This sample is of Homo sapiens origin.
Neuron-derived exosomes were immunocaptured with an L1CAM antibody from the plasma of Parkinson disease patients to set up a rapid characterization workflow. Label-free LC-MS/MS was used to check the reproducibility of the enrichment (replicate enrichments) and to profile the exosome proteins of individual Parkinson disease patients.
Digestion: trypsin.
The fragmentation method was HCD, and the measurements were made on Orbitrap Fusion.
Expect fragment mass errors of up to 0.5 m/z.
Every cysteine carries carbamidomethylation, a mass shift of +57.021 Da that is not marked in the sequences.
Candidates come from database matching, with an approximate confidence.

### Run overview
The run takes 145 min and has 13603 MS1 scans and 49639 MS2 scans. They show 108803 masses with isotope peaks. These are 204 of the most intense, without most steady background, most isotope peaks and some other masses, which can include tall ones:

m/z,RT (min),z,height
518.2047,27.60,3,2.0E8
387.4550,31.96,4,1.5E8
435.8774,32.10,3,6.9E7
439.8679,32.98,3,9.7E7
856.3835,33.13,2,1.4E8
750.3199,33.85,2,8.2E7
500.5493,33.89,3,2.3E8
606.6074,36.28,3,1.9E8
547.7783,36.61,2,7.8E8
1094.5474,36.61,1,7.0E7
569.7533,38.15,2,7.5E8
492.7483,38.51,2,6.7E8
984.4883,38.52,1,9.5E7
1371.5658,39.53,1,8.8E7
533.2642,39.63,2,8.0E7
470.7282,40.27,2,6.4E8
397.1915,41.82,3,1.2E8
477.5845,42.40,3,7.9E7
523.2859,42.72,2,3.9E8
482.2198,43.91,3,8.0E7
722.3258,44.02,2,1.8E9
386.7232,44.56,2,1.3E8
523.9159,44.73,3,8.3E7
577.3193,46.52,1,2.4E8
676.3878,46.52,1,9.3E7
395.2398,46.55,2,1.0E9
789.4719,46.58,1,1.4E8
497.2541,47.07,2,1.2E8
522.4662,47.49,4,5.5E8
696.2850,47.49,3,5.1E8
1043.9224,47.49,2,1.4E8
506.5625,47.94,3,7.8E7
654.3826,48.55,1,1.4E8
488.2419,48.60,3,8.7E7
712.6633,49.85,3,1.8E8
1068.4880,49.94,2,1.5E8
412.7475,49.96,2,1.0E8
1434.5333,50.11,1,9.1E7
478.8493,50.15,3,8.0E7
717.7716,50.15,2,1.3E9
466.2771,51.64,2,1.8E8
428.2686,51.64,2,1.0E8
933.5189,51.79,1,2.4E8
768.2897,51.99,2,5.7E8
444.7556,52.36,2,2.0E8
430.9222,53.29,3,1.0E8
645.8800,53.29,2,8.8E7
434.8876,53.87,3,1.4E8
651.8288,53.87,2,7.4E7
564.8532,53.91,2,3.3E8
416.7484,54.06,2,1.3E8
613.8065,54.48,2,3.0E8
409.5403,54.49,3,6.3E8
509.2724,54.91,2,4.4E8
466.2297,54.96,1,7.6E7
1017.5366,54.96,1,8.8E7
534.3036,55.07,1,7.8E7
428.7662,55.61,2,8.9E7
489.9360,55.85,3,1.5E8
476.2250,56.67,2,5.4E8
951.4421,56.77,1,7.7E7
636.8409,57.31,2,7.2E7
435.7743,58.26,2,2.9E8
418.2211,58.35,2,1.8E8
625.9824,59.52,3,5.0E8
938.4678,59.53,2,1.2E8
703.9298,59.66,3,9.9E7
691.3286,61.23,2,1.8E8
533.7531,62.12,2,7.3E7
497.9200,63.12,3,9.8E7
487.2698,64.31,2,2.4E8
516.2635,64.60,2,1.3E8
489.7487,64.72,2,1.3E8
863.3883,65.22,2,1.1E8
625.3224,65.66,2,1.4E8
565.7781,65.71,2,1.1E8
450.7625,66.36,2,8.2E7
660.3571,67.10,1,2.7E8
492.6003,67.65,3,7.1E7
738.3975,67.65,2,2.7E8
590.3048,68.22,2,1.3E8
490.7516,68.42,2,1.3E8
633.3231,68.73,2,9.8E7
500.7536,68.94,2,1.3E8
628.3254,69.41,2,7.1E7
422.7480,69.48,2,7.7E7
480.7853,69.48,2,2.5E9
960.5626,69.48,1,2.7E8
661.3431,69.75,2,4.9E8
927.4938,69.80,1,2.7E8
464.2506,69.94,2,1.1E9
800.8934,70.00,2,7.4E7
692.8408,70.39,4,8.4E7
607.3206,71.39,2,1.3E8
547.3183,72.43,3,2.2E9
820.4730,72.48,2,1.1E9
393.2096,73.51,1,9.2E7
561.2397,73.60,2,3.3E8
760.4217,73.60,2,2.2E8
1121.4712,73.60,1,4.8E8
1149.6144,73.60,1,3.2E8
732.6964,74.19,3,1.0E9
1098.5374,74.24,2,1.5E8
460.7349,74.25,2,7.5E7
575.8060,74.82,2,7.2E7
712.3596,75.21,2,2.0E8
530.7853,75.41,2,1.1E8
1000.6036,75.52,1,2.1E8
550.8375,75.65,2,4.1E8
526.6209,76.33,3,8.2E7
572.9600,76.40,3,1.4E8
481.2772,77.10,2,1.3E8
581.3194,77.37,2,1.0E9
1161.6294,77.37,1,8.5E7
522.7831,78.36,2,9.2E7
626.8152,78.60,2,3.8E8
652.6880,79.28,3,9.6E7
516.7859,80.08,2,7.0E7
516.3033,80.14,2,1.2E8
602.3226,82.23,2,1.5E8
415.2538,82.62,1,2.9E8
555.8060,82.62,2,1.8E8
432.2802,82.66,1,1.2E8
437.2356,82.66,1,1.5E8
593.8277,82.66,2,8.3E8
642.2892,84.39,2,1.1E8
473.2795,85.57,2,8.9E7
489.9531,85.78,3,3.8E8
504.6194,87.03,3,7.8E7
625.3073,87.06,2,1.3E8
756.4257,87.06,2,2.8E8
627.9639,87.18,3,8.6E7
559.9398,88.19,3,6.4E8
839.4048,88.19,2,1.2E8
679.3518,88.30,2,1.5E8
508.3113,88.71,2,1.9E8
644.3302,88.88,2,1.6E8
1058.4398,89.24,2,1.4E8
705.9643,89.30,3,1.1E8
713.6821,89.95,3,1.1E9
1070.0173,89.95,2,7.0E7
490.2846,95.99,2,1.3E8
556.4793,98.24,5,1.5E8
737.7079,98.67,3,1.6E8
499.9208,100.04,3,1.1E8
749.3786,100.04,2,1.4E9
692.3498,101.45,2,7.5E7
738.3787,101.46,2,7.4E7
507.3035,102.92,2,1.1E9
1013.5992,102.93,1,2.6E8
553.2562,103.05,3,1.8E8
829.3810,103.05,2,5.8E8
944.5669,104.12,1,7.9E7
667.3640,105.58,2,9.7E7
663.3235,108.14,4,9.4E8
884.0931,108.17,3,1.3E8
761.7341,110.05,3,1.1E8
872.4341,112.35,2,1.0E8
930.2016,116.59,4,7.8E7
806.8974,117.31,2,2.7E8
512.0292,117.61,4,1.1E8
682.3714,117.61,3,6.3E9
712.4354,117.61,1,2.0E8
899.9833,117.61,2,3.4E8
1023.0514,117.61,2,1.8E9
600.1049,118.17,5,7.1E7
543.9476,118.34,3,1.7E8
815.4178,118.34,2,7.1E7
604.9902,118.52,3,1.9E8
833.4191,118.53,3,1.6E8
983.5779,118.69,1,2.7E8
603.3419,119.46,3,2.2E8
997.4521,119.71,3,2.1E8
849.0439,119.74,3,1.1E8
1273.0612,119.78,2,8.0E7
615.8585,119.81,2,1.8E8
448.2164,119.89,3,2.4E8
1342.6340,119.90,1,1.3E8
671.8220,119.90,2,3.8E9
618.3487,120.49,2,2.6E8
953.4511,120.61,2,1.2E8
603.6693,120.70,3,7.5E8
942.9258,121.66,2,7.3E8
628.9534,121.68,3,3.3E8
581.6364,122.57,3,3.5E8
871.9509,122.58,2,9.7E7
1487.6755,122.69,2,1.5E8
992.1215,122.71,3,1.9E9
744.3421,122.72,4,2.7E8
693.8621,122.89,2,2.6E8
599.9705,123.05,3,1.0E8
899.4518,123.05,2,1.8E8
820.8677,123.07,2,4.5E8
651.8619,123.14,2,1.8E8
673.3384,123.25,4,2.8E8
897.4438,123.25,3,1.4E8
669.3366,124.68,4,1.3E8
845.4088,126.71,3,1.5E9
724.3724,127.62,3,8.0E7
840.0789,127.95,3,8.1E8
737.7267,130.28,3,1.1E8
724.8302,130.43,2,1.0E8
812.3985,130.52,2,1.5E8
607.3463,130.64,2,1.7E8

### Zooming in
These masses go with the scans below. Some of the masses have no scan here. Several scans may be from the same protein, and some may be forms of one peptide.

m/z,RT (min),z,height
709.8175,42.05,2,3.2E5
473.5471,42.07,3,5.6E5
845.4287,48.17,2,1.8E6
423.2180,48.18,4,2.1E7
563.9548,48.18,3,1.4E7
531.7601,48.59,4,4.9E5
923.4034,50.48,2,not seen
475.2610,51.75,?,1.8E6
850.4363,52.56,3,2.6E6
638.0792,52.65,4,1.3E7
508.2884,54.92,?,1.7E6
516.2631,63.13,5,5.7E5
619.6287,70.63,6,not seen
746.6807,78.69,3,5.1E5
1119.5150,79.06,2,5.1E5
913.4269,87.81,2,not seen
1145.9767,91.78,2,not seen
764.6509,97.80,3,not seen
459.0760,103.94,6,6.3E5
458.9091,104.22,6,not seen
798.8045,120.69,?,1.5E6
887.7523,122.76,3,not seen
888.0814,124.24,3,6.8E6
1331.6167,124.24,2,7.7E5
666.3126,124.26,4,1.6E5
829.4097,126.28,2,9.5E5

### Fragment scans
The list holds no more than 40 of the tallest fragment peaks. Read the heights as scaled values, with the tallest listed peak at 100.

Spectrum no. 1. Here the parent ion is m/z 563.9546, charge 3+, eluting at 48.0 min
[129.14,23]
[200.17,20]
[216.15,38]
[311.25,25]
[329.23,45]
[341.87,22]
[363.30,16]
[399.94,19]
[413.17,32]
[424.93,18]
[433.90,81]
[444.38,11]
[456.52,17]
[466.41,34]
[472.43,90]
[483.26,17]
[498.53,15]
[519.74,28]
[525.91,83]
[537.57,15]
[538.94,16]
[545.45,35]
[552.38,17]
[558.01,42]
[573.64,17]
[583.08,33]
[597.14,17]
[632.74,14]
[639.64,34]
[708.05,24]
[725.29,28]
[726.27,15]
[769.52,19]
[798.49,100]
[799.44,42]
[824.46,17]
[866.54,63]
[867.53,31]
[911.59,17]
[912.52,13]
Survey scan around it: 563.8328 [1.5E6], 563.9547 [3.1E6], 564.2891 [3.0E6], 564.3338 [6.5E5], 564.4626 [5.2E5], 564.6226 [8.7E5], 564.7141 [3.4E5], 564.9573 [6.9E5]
Best hit: DCHLAQVPSHTVVAR
Est. probability: 99%
Could also be: n/a
From: Serotransferrin (TF, P02787)
What each peak is: y13^3+ = 472.43, y14^3+ = 525.91, y8^2+ = 433.90, y8 = 866.54, parent-H2O^3+ = 558.01, y5 = 545.45, y12^2+ = 639.64, y11^2+ = 583.08, b3 = 413.17, y8 isotope = 867.53, b6 = 725.29, y13^2+ = 708.05, y6^2+ = 341.87, y7 = 769.52, y8-H2O^2+ = 424.93, b7 = 824.46, b10^2+ = 573.64, y9^2+ = 483.26, b5 = 597.14, b6^2+ = 363.30, b6 isotope = 726.27, y4 = 444.38

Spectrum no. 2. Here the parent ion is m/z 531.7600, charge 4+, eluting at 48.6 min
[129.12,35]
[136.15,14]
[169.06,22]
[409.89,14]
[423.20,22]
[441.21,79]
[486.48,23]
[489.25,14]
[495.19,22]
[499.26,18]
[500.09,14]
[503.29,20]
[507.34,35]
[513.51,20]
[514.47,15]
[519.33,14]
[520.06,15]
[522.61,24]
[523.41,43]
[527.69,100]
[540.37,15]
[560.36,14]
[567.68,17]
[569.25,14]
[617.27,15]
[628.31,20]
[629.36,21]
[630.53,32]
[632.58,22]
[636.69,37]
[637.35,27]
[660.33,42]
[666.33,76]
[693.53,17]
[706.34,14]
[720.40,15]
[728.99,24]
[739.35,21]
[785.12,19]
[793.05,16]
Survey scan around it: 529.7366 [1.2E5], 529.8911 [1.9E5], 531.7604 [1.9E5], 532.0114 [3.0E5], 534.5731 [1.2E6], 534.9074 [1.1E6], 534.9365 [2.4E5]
Best hit: KPVDEYKDCHLAQVPSHT
Est. probability: 99%
Could also be: n/a
From: Serotransferrin (TF, P02787)
What each peak is: y4 = 441.21, y17^3+ = 666.33, b10^2+ = 636.69, y2^2+ = 129.12, b12^2+ = 728.99, b12^3+ or y9-H2O^2+ = 486.48, y9^2+ = 495.19, b4-NH3 or y4-H2O = 423.20, y7 = 739.35, b11^2+ = 693.53, b13^2+ = 793.05, y5 = 540.37, b5 = 569.25, immonium Y = 136.15

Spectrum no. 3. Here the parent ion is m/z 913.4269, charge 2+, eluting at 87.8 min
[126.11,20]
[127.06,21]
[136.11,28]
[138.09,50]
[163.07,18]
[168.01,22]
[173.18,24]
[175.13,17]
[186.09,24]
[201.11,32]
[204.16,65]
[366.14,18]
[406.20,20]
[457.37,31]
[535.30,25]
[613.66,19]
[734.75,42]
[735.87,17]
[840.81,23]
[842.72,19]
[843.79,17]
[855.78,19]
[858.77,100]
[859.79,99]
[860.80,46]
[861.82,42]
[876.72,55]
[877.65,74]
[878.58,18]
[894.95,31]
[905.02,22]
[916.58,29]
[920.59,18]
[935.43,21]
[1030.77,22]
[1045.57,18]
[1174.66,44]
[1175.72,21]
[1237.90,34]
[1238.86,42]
Best hit: EFM[Oxidation]EVEEGTNVN[Deamidated]IVAK
Est. probability: 30%
Could also be: EFM[Oxidation]EVEEGTN[Deamidated]VNIVAK (confidence 25%)
From: Titin (TTN, Q8WZ42), if the peptide is right
What each peak is under the best match: y11 = 1174.66, y9 = 916.58, b4-H2O = 535.30, y11 isotope = 1175.72, b3-H2O = 406.20, y10 = 1045.57

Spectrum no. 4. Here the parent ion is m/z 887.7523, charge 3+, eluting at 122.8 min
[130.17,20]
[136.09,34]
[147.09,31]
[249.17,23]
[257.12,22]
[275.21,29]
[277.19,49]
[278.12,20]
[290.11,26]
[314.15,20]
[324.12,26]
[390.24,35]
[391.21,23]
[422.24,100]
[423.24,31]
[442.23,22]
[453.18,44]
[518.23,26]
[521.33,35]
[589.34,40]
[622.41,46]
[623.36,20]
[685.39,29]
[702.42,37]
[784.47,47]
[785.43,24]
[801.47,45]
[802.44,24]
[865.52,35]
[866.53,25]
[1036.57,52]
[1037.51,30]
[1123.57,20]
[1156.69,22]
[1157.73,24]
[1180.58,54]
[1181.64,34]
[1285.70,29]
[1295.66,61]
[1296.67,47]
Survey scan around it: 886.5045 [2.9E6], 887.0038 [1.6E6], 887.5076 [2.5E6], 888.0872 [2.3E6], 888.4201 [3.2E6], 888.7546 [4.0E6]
Best hit: ANQQFLVYCEIDGSGNGWTVFQK
Est. probability: 99%
Could also be: n/a
From: Fibrinogen gamma chain (FGG, P02679)
What each peak is: y3 = 422.24, y12 or y22^2+ = 1295.66, y11 = 1180.58, y9 = 1036.57, b7-NH3 = 784.47, y5 = 622.41, b7 = 801.47, b5 = 589.34, b6 = 702.42, y7 = 865.52, y4 = 521.33, immonium Y = 136.09, y11 isotope = 1181.64, y3 isotope = 423.24, y1 = 147.09, y9 isotope = 1037.51, b6-NH3 = 685.39, y2 = 275.21, b7 isotope = 802.44, b7-NH3 isotope = 785.43, y2-H2O = 257.12, b4 = 442.23, y5 isotope = 623.36, b3 = 314.15, y1-NH3 = 130.17, y10 = 1123.57

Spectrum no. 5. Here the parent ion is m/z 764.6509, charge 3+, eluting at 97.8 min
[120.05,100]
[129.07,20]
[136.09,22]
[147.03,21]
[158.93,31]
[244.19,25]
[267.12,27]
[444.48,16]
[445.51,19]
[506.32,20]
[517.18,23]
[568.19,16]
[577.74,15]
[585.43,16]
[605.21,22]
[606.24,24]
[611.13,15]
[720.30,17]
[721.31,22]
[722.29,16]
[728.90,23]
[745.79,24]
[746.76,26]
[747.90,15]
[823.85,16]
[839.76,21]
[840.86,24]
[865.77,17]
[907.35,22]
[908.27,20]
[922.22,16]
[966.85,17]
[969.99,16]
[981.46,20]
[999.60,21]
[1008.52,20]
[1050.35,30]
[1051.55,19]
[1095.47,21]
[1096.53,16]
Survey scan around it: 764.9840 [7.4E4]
Best hit: FFTSHNGMQFSTWDNDN[Deamidated]DK
Est. probability: 60%
Could also be: FFTSHNGMQFSTWDN[Deamidated]DNDK (confidence 35%)
From: Fibrinogen gamma chain (FGG, P02679)
What each peak is under the best match: immonium F = 120.05, immonium W = 158.93, b9 = 1050.35, a2 = 267.12, y2-H2O = 244.19, y5 = 606.24, b9-NH3^2+ or b9-H2O^2+ = 517.18, y6 = 721.31, y7 = 907.35, y9 = 1095.47, y17^2+ = 999.60, y1 = 147.03, y8 = 1008.52, y1-H2O = 129.07, y9 isotope = 1096.53

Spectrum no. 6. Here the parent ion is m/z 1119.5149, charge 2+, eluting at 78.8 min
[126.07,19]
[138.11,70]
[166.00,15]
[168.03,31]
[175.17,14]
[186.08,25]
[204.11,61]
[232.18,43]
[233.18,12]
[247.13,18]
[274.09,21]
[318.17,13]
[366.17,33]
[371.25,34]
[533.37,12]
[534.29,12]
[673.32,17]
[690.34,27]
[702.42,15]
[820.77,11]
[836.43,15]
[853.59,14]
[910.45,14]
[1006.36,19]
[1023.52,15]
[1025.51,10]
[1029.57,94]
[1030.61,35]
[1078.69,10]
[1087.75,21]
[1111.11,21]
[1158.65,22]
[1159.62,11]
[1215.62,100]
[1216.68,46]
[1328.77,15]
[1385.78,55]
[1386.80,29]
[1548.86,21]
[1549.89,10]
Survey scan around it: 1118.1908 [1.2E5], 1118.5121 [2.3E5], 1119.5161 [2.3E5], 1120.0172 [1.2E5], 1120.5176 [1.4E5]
Best hit: no peptide assigned

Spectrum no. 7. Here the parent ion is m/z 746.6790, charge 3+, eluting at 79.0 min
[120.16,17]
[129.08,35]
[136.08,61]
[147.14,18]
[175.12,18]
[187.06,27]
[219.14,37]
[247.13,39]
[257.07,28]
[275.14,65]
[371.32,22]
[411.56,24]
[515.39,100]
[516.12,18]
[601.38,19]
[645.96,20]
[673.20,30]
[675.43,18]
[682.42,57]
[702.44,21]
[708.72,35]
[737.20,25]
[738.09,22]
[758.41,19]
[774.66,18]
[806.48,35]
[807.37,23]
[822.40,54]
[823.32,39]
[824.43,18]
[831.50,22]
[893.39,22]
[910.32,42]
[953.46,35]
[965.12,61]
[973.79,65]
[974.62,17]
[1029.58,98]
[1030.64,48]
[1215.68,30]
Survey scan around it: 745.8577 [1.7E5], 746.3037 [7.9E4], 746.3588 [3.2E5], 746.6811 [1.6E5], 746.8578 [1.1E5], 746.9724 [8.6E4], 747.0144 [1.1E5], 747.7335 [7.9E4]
Best hit: not identified

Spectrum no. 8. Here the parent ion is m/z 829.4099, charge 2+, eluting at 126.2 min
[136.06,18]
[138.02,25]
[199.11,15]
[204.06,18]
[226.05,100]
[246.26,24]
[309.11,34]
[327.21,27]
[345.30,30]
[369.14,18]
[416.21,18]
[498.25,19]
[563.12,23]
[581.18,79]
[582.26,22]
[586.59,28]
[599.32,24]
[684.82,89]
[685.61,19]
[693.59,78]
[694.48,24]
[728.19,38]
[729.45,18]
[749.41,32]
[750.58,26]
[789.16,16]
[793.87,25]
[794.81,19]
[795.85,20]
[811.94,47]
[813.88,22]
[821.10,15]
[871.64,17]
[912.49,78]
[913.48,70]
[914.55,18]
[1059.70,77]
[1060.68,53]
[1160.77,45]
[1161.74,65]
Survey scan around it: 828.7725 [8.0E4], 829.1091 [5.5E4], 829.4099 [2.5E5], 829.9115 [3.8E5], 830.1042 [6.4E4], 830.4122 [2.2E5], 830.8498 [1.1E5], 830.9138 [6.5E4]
Best hit: [Formyl]-EDPQTFYYAVAVVK
Est. probability: 90%
Could also be: n/a
From: Serotransferrin (TF, P02787)
What each peak is: y10^2+ = 581.18, y12^2+ = 693.59, y8 = 912.49, y9 = 1059.70, y9 isotope = 1060.68, y10 = 1160.77, y7 = 749.41, y3 = 345.30, y6 = 586.59, y2 = 246.26, b5 = 599.32, b4 = 498.25, immonium Y = 136.06, y4 = 416.21, b6-NH3 = 729.45

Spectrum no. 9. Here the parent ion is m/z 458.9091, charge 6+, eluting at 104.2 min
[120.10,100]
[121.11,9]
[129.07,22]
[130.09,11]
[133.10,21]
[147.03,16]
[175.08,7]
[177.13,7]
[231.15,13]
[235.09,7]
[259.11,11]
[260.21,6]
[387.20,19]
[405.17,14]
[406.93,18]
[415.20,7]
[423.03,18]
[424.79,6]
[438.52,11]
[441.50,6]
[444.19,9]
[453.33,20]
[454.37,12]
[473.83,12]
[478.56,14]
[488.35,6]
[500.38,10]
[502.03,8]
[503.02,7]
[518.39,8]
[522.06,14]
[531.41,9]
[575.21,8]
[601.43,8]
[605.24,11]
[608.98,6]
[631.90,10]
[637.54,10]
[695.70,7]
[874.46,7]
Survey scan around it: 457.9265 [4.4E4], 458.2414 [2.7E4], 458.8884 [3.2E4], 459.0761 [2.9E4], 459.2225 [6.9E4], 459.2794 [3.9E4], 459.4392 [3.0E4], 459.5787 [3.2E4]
Best hit: EFQLFSSPHGKDLLFKDSAHGFLK
Est. probability: 99%
Could also be: n/a
From: Serotransferrin (TF, P02787)
What each peak is: immonium F = 120.10, y1-H2O = 129.07, b3-H2O = 387.20, y1 = 147.03, b3 = 405.17, b2-H2O = 259.11, y16^3+ = 605.24, y17^3+ = 637.54, y9^2+ = 502.03, y5 = 601.43, y10^2+ = 575.21, b4 = 518.39, y8 = 874.46

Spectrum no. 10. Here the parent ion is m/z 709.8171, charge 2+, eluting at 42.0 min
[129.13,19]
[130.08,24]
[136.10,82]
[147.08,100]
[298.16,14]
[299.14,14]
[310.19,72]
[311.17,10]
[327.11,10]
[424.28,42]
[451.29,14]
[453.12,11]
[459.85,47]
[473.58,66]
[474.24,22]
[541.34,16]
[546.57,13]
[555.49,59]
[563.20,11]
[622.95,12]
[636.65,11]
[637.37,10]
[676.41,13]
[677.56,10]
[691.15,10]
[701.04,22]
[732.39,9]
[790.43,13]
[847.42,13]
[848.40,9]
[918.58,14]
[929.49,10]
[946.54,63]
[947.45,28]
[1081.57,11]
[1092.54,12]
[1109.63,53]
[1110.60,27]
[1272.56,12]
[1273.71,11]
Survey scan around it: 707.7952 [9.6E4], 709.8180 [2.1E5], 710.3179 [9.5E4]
Best hit: CHAGHLNGVYYQ
Est. probability: 99%
Could also be: n/a
From: Fibrinogen gamma chain (FGG, P02679)
What each peak is: y1 = 147.08, immonium Y = 136.10, y2 = 310.19, b9 = 946.54, b10^2+ = 555.49, b10 = 1109.63, b8^2+ = 424.28, b9 isotope = 947.45, b10 isotope = 1110.60, y1-NH3 = 130.08, parent-H2O^2+ = 701.04, y1-H2O = 129.13, b2 = 298.16, b8 = 847.42, b6 = 676.41, b7 = 790.43, b10-NH3 = 1092.54, b11 = 1272.56, a10 = 1081.57, b11 isotope = 1273.71, b5 = 563.20, b9-NH3 = 929.49, b8 isotope = 848.40

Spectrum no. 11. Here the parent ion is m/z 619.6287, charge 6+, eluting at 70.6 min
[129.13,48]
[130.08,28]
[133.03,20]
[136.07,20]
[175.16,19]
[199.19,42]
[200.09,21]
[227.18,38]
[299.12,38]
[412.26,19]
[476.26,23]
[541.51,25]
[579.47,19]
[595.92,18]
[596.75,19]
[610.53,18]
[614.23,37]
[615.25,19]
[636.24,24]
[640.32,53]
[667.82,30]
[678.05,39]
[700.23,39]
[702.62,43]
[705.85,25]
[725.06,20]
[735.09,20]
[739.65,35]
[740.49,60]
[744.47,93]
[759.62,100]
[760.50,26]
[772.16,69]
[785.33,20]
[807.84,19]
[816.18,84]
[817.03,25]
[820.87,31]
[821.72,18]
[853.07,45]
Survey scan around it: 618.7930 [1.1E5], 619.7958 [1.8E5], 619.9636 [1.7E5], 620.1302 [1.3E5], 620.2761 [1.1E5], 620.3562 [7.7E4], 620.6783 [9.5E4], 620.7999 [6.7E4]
Best hit: VAQLEAQCQEPCKDTVQIHDITGKDCQDIANK
Est. probability: 90%
Could also be: n/a
From: Fibrinogen gamma chain (FGG, P02679)
What each peak is: b13^2+ = 772.16, b7 = 740.49, y1-H2O = 129.13, y22^3+ = 853.07, b3 = 299.12, y13^2+ = 739.65, b5 = 541.51, b10^2+ = 579.47, b4 = 412.26

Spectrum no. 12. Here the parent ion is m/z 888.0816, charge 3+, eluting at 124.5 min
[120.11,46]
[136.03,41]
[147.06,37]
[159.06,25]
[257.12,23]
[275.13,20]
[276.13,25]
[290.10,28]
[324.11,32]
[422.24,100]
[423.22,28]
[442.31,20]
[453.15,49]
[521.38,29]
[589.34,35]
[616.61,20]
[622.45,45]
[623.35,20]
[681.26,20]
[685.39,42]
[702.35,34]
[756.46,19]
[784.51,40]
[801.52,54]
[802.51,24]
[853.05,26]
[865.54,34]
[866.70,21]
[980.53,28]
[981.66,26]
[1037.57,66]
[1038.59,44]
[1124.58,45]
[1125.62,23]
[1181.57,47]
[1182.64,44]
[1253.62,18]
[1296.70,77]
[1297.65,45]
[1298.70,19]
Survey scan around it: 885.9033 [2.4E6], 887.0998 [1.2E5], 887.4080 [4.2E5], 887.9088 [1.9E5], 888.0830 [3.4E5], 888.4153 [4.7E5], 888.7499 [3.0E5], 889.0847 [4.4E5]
Compared with scan 4, this peptide measures about 0.99 Da heavier. Recurring here: scan 4's b6, b7, y1, y2, y3, y4, y5 and y7.
Best hit: ANQQFLVYCEIDGSGN[Deamidated]GWTVFQK
Est. probability: 99%
Could also be: n/a
From: Fibrinogen gamma chain (FGG, P02679)
What each peak is: y3 = 422.24, y9 = 1037.57, b7 = 801.52, y11 = 1181.57, immonium F = 120.11, y5 = 622.45, y10 or b9 = 1124.58, y9 isotope = 1038.59, b6-NH3 = 685.39, immonium Y = 136.03, b7-NH3 = 784.51, y1 = 147.06, b5 = 589.34, b6 = 702.35, y7 = 865.54, y4 = 521.38, y3 isotope = 423.22, y8 = 980.53, immonium W = 159.06, b7 isotope = 802.51, y7 isotope = 866.70, y2 = 275.13, b4 = 442.31, y5 isotope = 623.35, b10 = 1253.62

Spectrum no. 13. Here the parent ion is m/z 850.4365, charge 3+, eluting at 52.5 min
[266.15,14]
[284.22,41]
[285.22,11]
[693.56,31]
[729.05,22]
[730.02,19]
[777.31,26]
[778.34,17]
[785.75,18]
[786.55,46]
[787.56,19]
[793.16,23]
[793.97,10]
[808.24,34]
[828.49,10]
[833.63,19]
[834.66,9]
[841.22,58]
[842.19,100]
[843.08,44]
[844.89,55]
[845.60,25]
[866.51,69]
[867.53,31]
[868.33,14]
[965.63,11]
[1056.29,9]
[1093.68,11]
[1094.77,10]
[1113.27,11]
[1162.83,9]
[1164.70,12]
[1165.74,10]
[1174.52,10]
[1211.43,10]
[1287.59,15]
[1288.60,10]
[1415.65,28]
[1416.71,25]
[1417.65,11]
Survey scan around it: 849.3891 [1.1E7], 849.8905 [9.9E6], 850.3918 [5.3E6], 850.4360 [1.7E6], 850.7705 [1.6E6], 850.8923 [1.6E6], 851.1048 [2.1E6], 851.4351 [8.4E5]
Compared with scan 2, the neutral mass is about 425.28 Da heavier. Shared peaks include scan 2's b11^2+, b12^2+ and b13^2+. Shifted by that mass: scan 2's y4 to 866.51 (y8 here), y5 to 965.63 (y9 here), y7 to 1164.70 (y11 here).
Best hit: KPVDEYKDCHLAQVPSHTVVAR
Est. probability: 90%
Could also be: n/a
From: Serotransferrin (TF, P02787)
What each peak is: b14^2+ = 842.19, y8 = 866.51, b11^2+ = 693.56, y8 isotope = 867.53, y15^2+ = 845.60, b13^2+ = 793.16, b12^2+ = 729.05, b14-H2O^2+ = 833.63, y11 = 1164.70, y9 = 965.63, y10 = 1093.68, y19^2+ = 1113.27, y21^2+ = 1211.43, y11 isotope = 1165.74, y20^2+ = 1162.83

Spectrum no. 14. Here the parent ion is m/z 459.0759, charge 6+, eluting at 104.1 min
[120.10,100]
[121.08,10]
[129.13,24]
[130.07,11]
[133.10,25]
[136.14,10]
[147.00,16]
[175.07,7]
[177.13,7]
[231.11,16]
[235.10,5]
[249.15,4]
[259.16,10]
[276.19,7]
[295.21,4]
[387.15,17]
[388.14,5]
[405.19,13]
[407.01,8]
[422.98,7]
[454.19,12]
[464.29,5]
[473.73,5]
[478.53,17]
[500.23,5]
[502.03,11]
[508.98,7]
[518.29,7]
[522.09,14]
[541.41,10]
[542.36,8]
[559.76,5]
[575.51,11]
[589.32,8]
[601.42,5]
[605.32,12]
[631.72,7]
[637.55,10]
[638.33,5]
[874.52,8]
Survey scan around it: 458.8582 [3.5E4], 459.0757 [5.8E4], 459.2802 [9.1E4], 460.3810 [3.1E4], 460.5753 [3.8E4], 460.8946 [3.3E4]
Best hit: EFQLFSSPHGKDLLFKDSAHGFLK picked at isotope +1
Est. probability: 99%
Could also be: n/a
From: Serotransferrin (TF, P02787)
What each peak is: immonium F = 120.10, y1-H2O = 129.13, b3-H2O = 387.15, y1 = 147.00, b3 = 405.19, y16^3+ = 605.32, y10^2+ = 575.51, y9^2+ = 502.03, y17^3+ = 637.55, b2-H2O = 259.16, y8 = 874.52, b4 = 518.29, b4-H2O = 500.23, y4 = 464.29, y5 = 601.42, a2 = 249.15

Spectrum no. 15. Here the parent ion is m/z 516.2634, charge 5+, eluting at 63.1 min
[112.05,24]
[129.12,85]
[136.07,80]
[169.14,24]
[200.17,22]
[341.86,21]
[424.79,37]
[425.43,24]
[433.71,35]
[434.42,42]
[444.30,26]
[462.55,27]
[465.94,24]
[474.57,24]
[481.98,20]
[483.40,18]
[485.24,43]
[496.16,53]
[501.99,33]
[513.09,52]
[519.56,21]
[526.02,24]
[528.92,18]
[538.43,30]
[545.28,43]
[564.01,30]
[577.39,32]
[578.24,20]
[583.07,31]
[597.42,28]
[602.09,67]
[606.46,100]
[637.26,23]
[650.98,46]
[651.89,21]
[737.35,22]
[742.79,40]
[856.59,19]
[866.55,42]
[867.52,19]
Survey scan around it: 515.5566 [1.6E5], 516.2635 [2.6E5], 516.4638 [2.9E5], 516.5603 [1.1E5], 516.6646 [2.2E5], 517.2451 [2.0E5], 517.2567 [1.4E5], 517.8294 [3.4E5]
Best hit: [Formyl]-KPVDEYKDCHLAQVPSHTVVAR
Est. probability: 15%
Could also be: KPVDEYK[Formyl]DCHLAQVPSHTVVAR (confidence 10%)
From: Serotransferrin (TF, P02787), if the peptide is right
What each peak is under the best match: a1 = 129.12, immonium Y = 136.07, parent-H2O^5+ = 513.09, b10^2+ = 650.98, y5 = 545.28, y8 = 866.55, b12^2+ or y19^3+ = 742.79, y11^2+ = 583.07, y15^3+ = 564.01, b5 = 597.42, y4 = 444.30, y14^3+ = 526.02, y6^2+ = 341.86, y8 isotope = 867.52, b14^2+ = 856.59, y9^2+ = 483.40

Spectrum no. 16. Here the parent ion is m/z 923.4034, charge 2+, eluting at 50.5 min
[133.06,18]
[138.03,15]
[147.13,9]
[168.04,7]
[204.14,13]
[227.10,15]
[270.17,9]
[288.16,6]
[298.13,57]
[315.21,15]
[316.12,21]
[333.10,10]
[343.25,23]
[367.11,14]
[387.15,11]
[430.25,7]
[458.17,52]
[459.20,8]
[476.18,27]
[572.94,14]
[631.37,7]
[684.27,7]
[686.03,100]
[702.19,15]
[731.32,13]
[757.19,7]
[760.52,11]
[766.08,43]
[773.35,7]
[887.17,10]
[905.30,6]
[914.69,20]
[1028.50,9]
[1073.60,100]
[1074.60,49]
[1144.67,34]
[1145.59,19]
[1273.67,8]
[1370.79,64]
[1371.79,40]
Best hit: [Formyl]-EGTCPEAPTDECKPVK
Est. probability: 85%
Could also be: EGT[Formyl]CPEAPTDECKPVK (confidence 5%)
From: Serotransferrin (TF, P02787)
What each peak is under the best match: y9 = 1073.60, y12^2+ = 686.03, y12 = 1370.79, b3-H2O = 298.13, b4-H2O = 458.17, y9 isotope = 1074.60, y13^2+ = 766.08, y12 isotope = 1371.79, y10 = 1144.67, b4 = 476.18, y3 = 343.25, b3 = 316.12, parent-H2O^2+ = 914.69, y10 isotope = 1145.59, b6 = 702.19, y10^2+ or b5 = 572.94, y6 = 760.52, y1 = 147.13, y11 = 1273.67, b4-H2O isotope = 459.20, b6-H2O = 684.27, b7 = 773.35, y5 = 631.37, a3 = 288.16

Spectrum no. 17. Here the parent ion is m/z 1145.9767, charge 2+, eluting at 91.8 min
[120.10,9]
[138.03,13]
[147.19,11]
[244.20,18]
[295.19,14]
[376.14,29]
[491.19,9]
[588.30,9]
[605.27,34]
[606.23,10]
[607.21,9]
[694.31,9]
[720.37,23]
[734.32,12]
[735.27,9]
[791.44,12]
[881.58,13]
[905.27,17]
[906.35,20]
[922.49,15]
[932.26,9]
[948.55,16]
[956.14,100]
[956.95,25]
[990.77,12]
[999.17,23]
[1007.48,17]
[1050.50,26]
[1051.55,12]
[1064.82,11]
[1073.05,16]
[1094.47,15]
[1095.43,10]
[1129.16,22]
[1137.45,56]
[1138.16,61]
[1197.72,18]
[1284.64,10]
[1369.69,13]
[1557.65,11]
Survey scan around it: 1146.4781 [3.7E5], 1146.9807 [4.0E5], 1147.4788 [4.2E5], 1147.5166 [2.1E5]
Best hit: FFTSHNGMQFSTWDNDNDK
Est. probability: 99%
Could also be: n/a
From: Fibrinogen gamma chain (FGG, P02679)
What each peak is: parent-H2O^2+ = 1137.45, y5 = 605.27, y3 = 376.14, b9 = 1050.50, y6 = 720.37, y17^2+ = 999.17, y7 = 906.35, y2-H2O = 244.20, b10 = 1197.72, y8 = 1007.48, b8-NH3 or y15^2+ = 905.27, y16^2+ = 948.55, b8 = 922.49, y9 = 1094.47, b2 = 295.19, y11 = 1369.69, b7 = 791.44, b9 isotope = 1051.55, b6 = 734.32, y13 = 1557.65, y1 = 147.19, y9 isotope = 1095.43, b11 = 1284.64, y5 isotope = 606.23, y5-NH3 = 588.30, y4 = 491.19

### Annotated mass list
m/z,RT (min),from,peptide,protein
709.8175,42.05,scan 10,CHAGHLNGVYYQ,FGG
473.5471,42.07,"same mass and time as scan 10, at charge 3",CHAGHLNGVYYQ,FGG
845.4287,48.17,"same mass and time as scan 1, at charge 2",DCHLAQVPSHTVVAR,TF
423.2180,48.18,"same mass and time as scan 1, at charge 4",DCHLAQVPSHTVVAR,TF
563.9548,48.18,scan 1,DCHLAQVPSHTVVAR,TF
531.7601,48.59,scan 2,KPVDEYKDCHLAQVPSHT,TF
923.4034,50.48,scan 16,[Formyl]-EGTCPEAPTDECKPVK (site uncertain),TF
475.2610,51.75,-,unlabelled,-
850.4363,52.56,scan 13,KPVDEYKDCHLAQVPSHTVVAR,TF
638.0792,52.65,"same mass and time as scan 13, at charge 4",KPVDEYKDCHLAQVPSHTVVAR,TF
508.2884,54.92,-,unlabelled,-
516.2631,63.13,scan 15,[Formyl]-KPVDEYKDCHLAQVPSHTVVAR (only a guess),"TF, if the peptide is right"
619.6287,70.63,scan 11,VAQLEAQCQEPCKDTVQIHDITGKDCQDIANK,FGG
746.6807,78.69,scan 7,unlabelled,-
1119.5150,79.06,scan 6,unlabelled,-
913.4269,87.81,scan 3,EFM[Oxidation]EVEEGTNVN[Deamidated]IVAK (only a guess),"TTN, if the peptide is right"
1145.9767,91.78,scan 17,FFTSHNGMQFSTWDNDNDK,FGG
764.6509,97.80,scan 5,FFTSHNGMQFSTWDNDN[Deamidated]DK (site uncertain),FGG
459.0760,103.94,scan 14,EFQLFSSPHGKDLLFKDSAHGFLK picked at isotope +1,TF
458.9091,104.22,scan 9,EFQLFSSPHGKDLLFKDSAHGFLK,TF
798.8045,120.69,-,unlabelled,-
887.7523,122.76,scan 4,ANQQFLVYCEIDGSGNGWTVFQK,FGG
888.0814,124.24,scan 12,ANQQFLVYCEIDGSGN[Deamidated]GWTVFQK,FGG
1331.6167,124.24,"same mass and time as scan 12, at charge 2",ANQQFLVYCEIDGSGN[Deamidated]GWTVFQK,FGG
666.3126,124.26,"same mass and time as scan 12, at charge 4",ANQQFLVYCEIDGSGN[Deamidated]GWTVFQK,FGG
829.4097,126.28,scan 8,[Formyl]-EDPQTFYYAVAVVK,TF

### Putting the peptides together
- Scans 1, 2, 8, 9, 13, 14 and 16: 6 peptides of Serotransferrin (TF, P02787). These scans cover residues 108-121, 252-273, 300-323 and 347-362 of its 698 residues. Scan 15 may belong here too.
- Scans 4, 5, 10, 11, 12 and 17: 4 peptides of Fibrinogen gamma chain (FGG, P02679). These scans cover residues 154-185, 200-222, 329-347 and 365-376 of its 453 residues.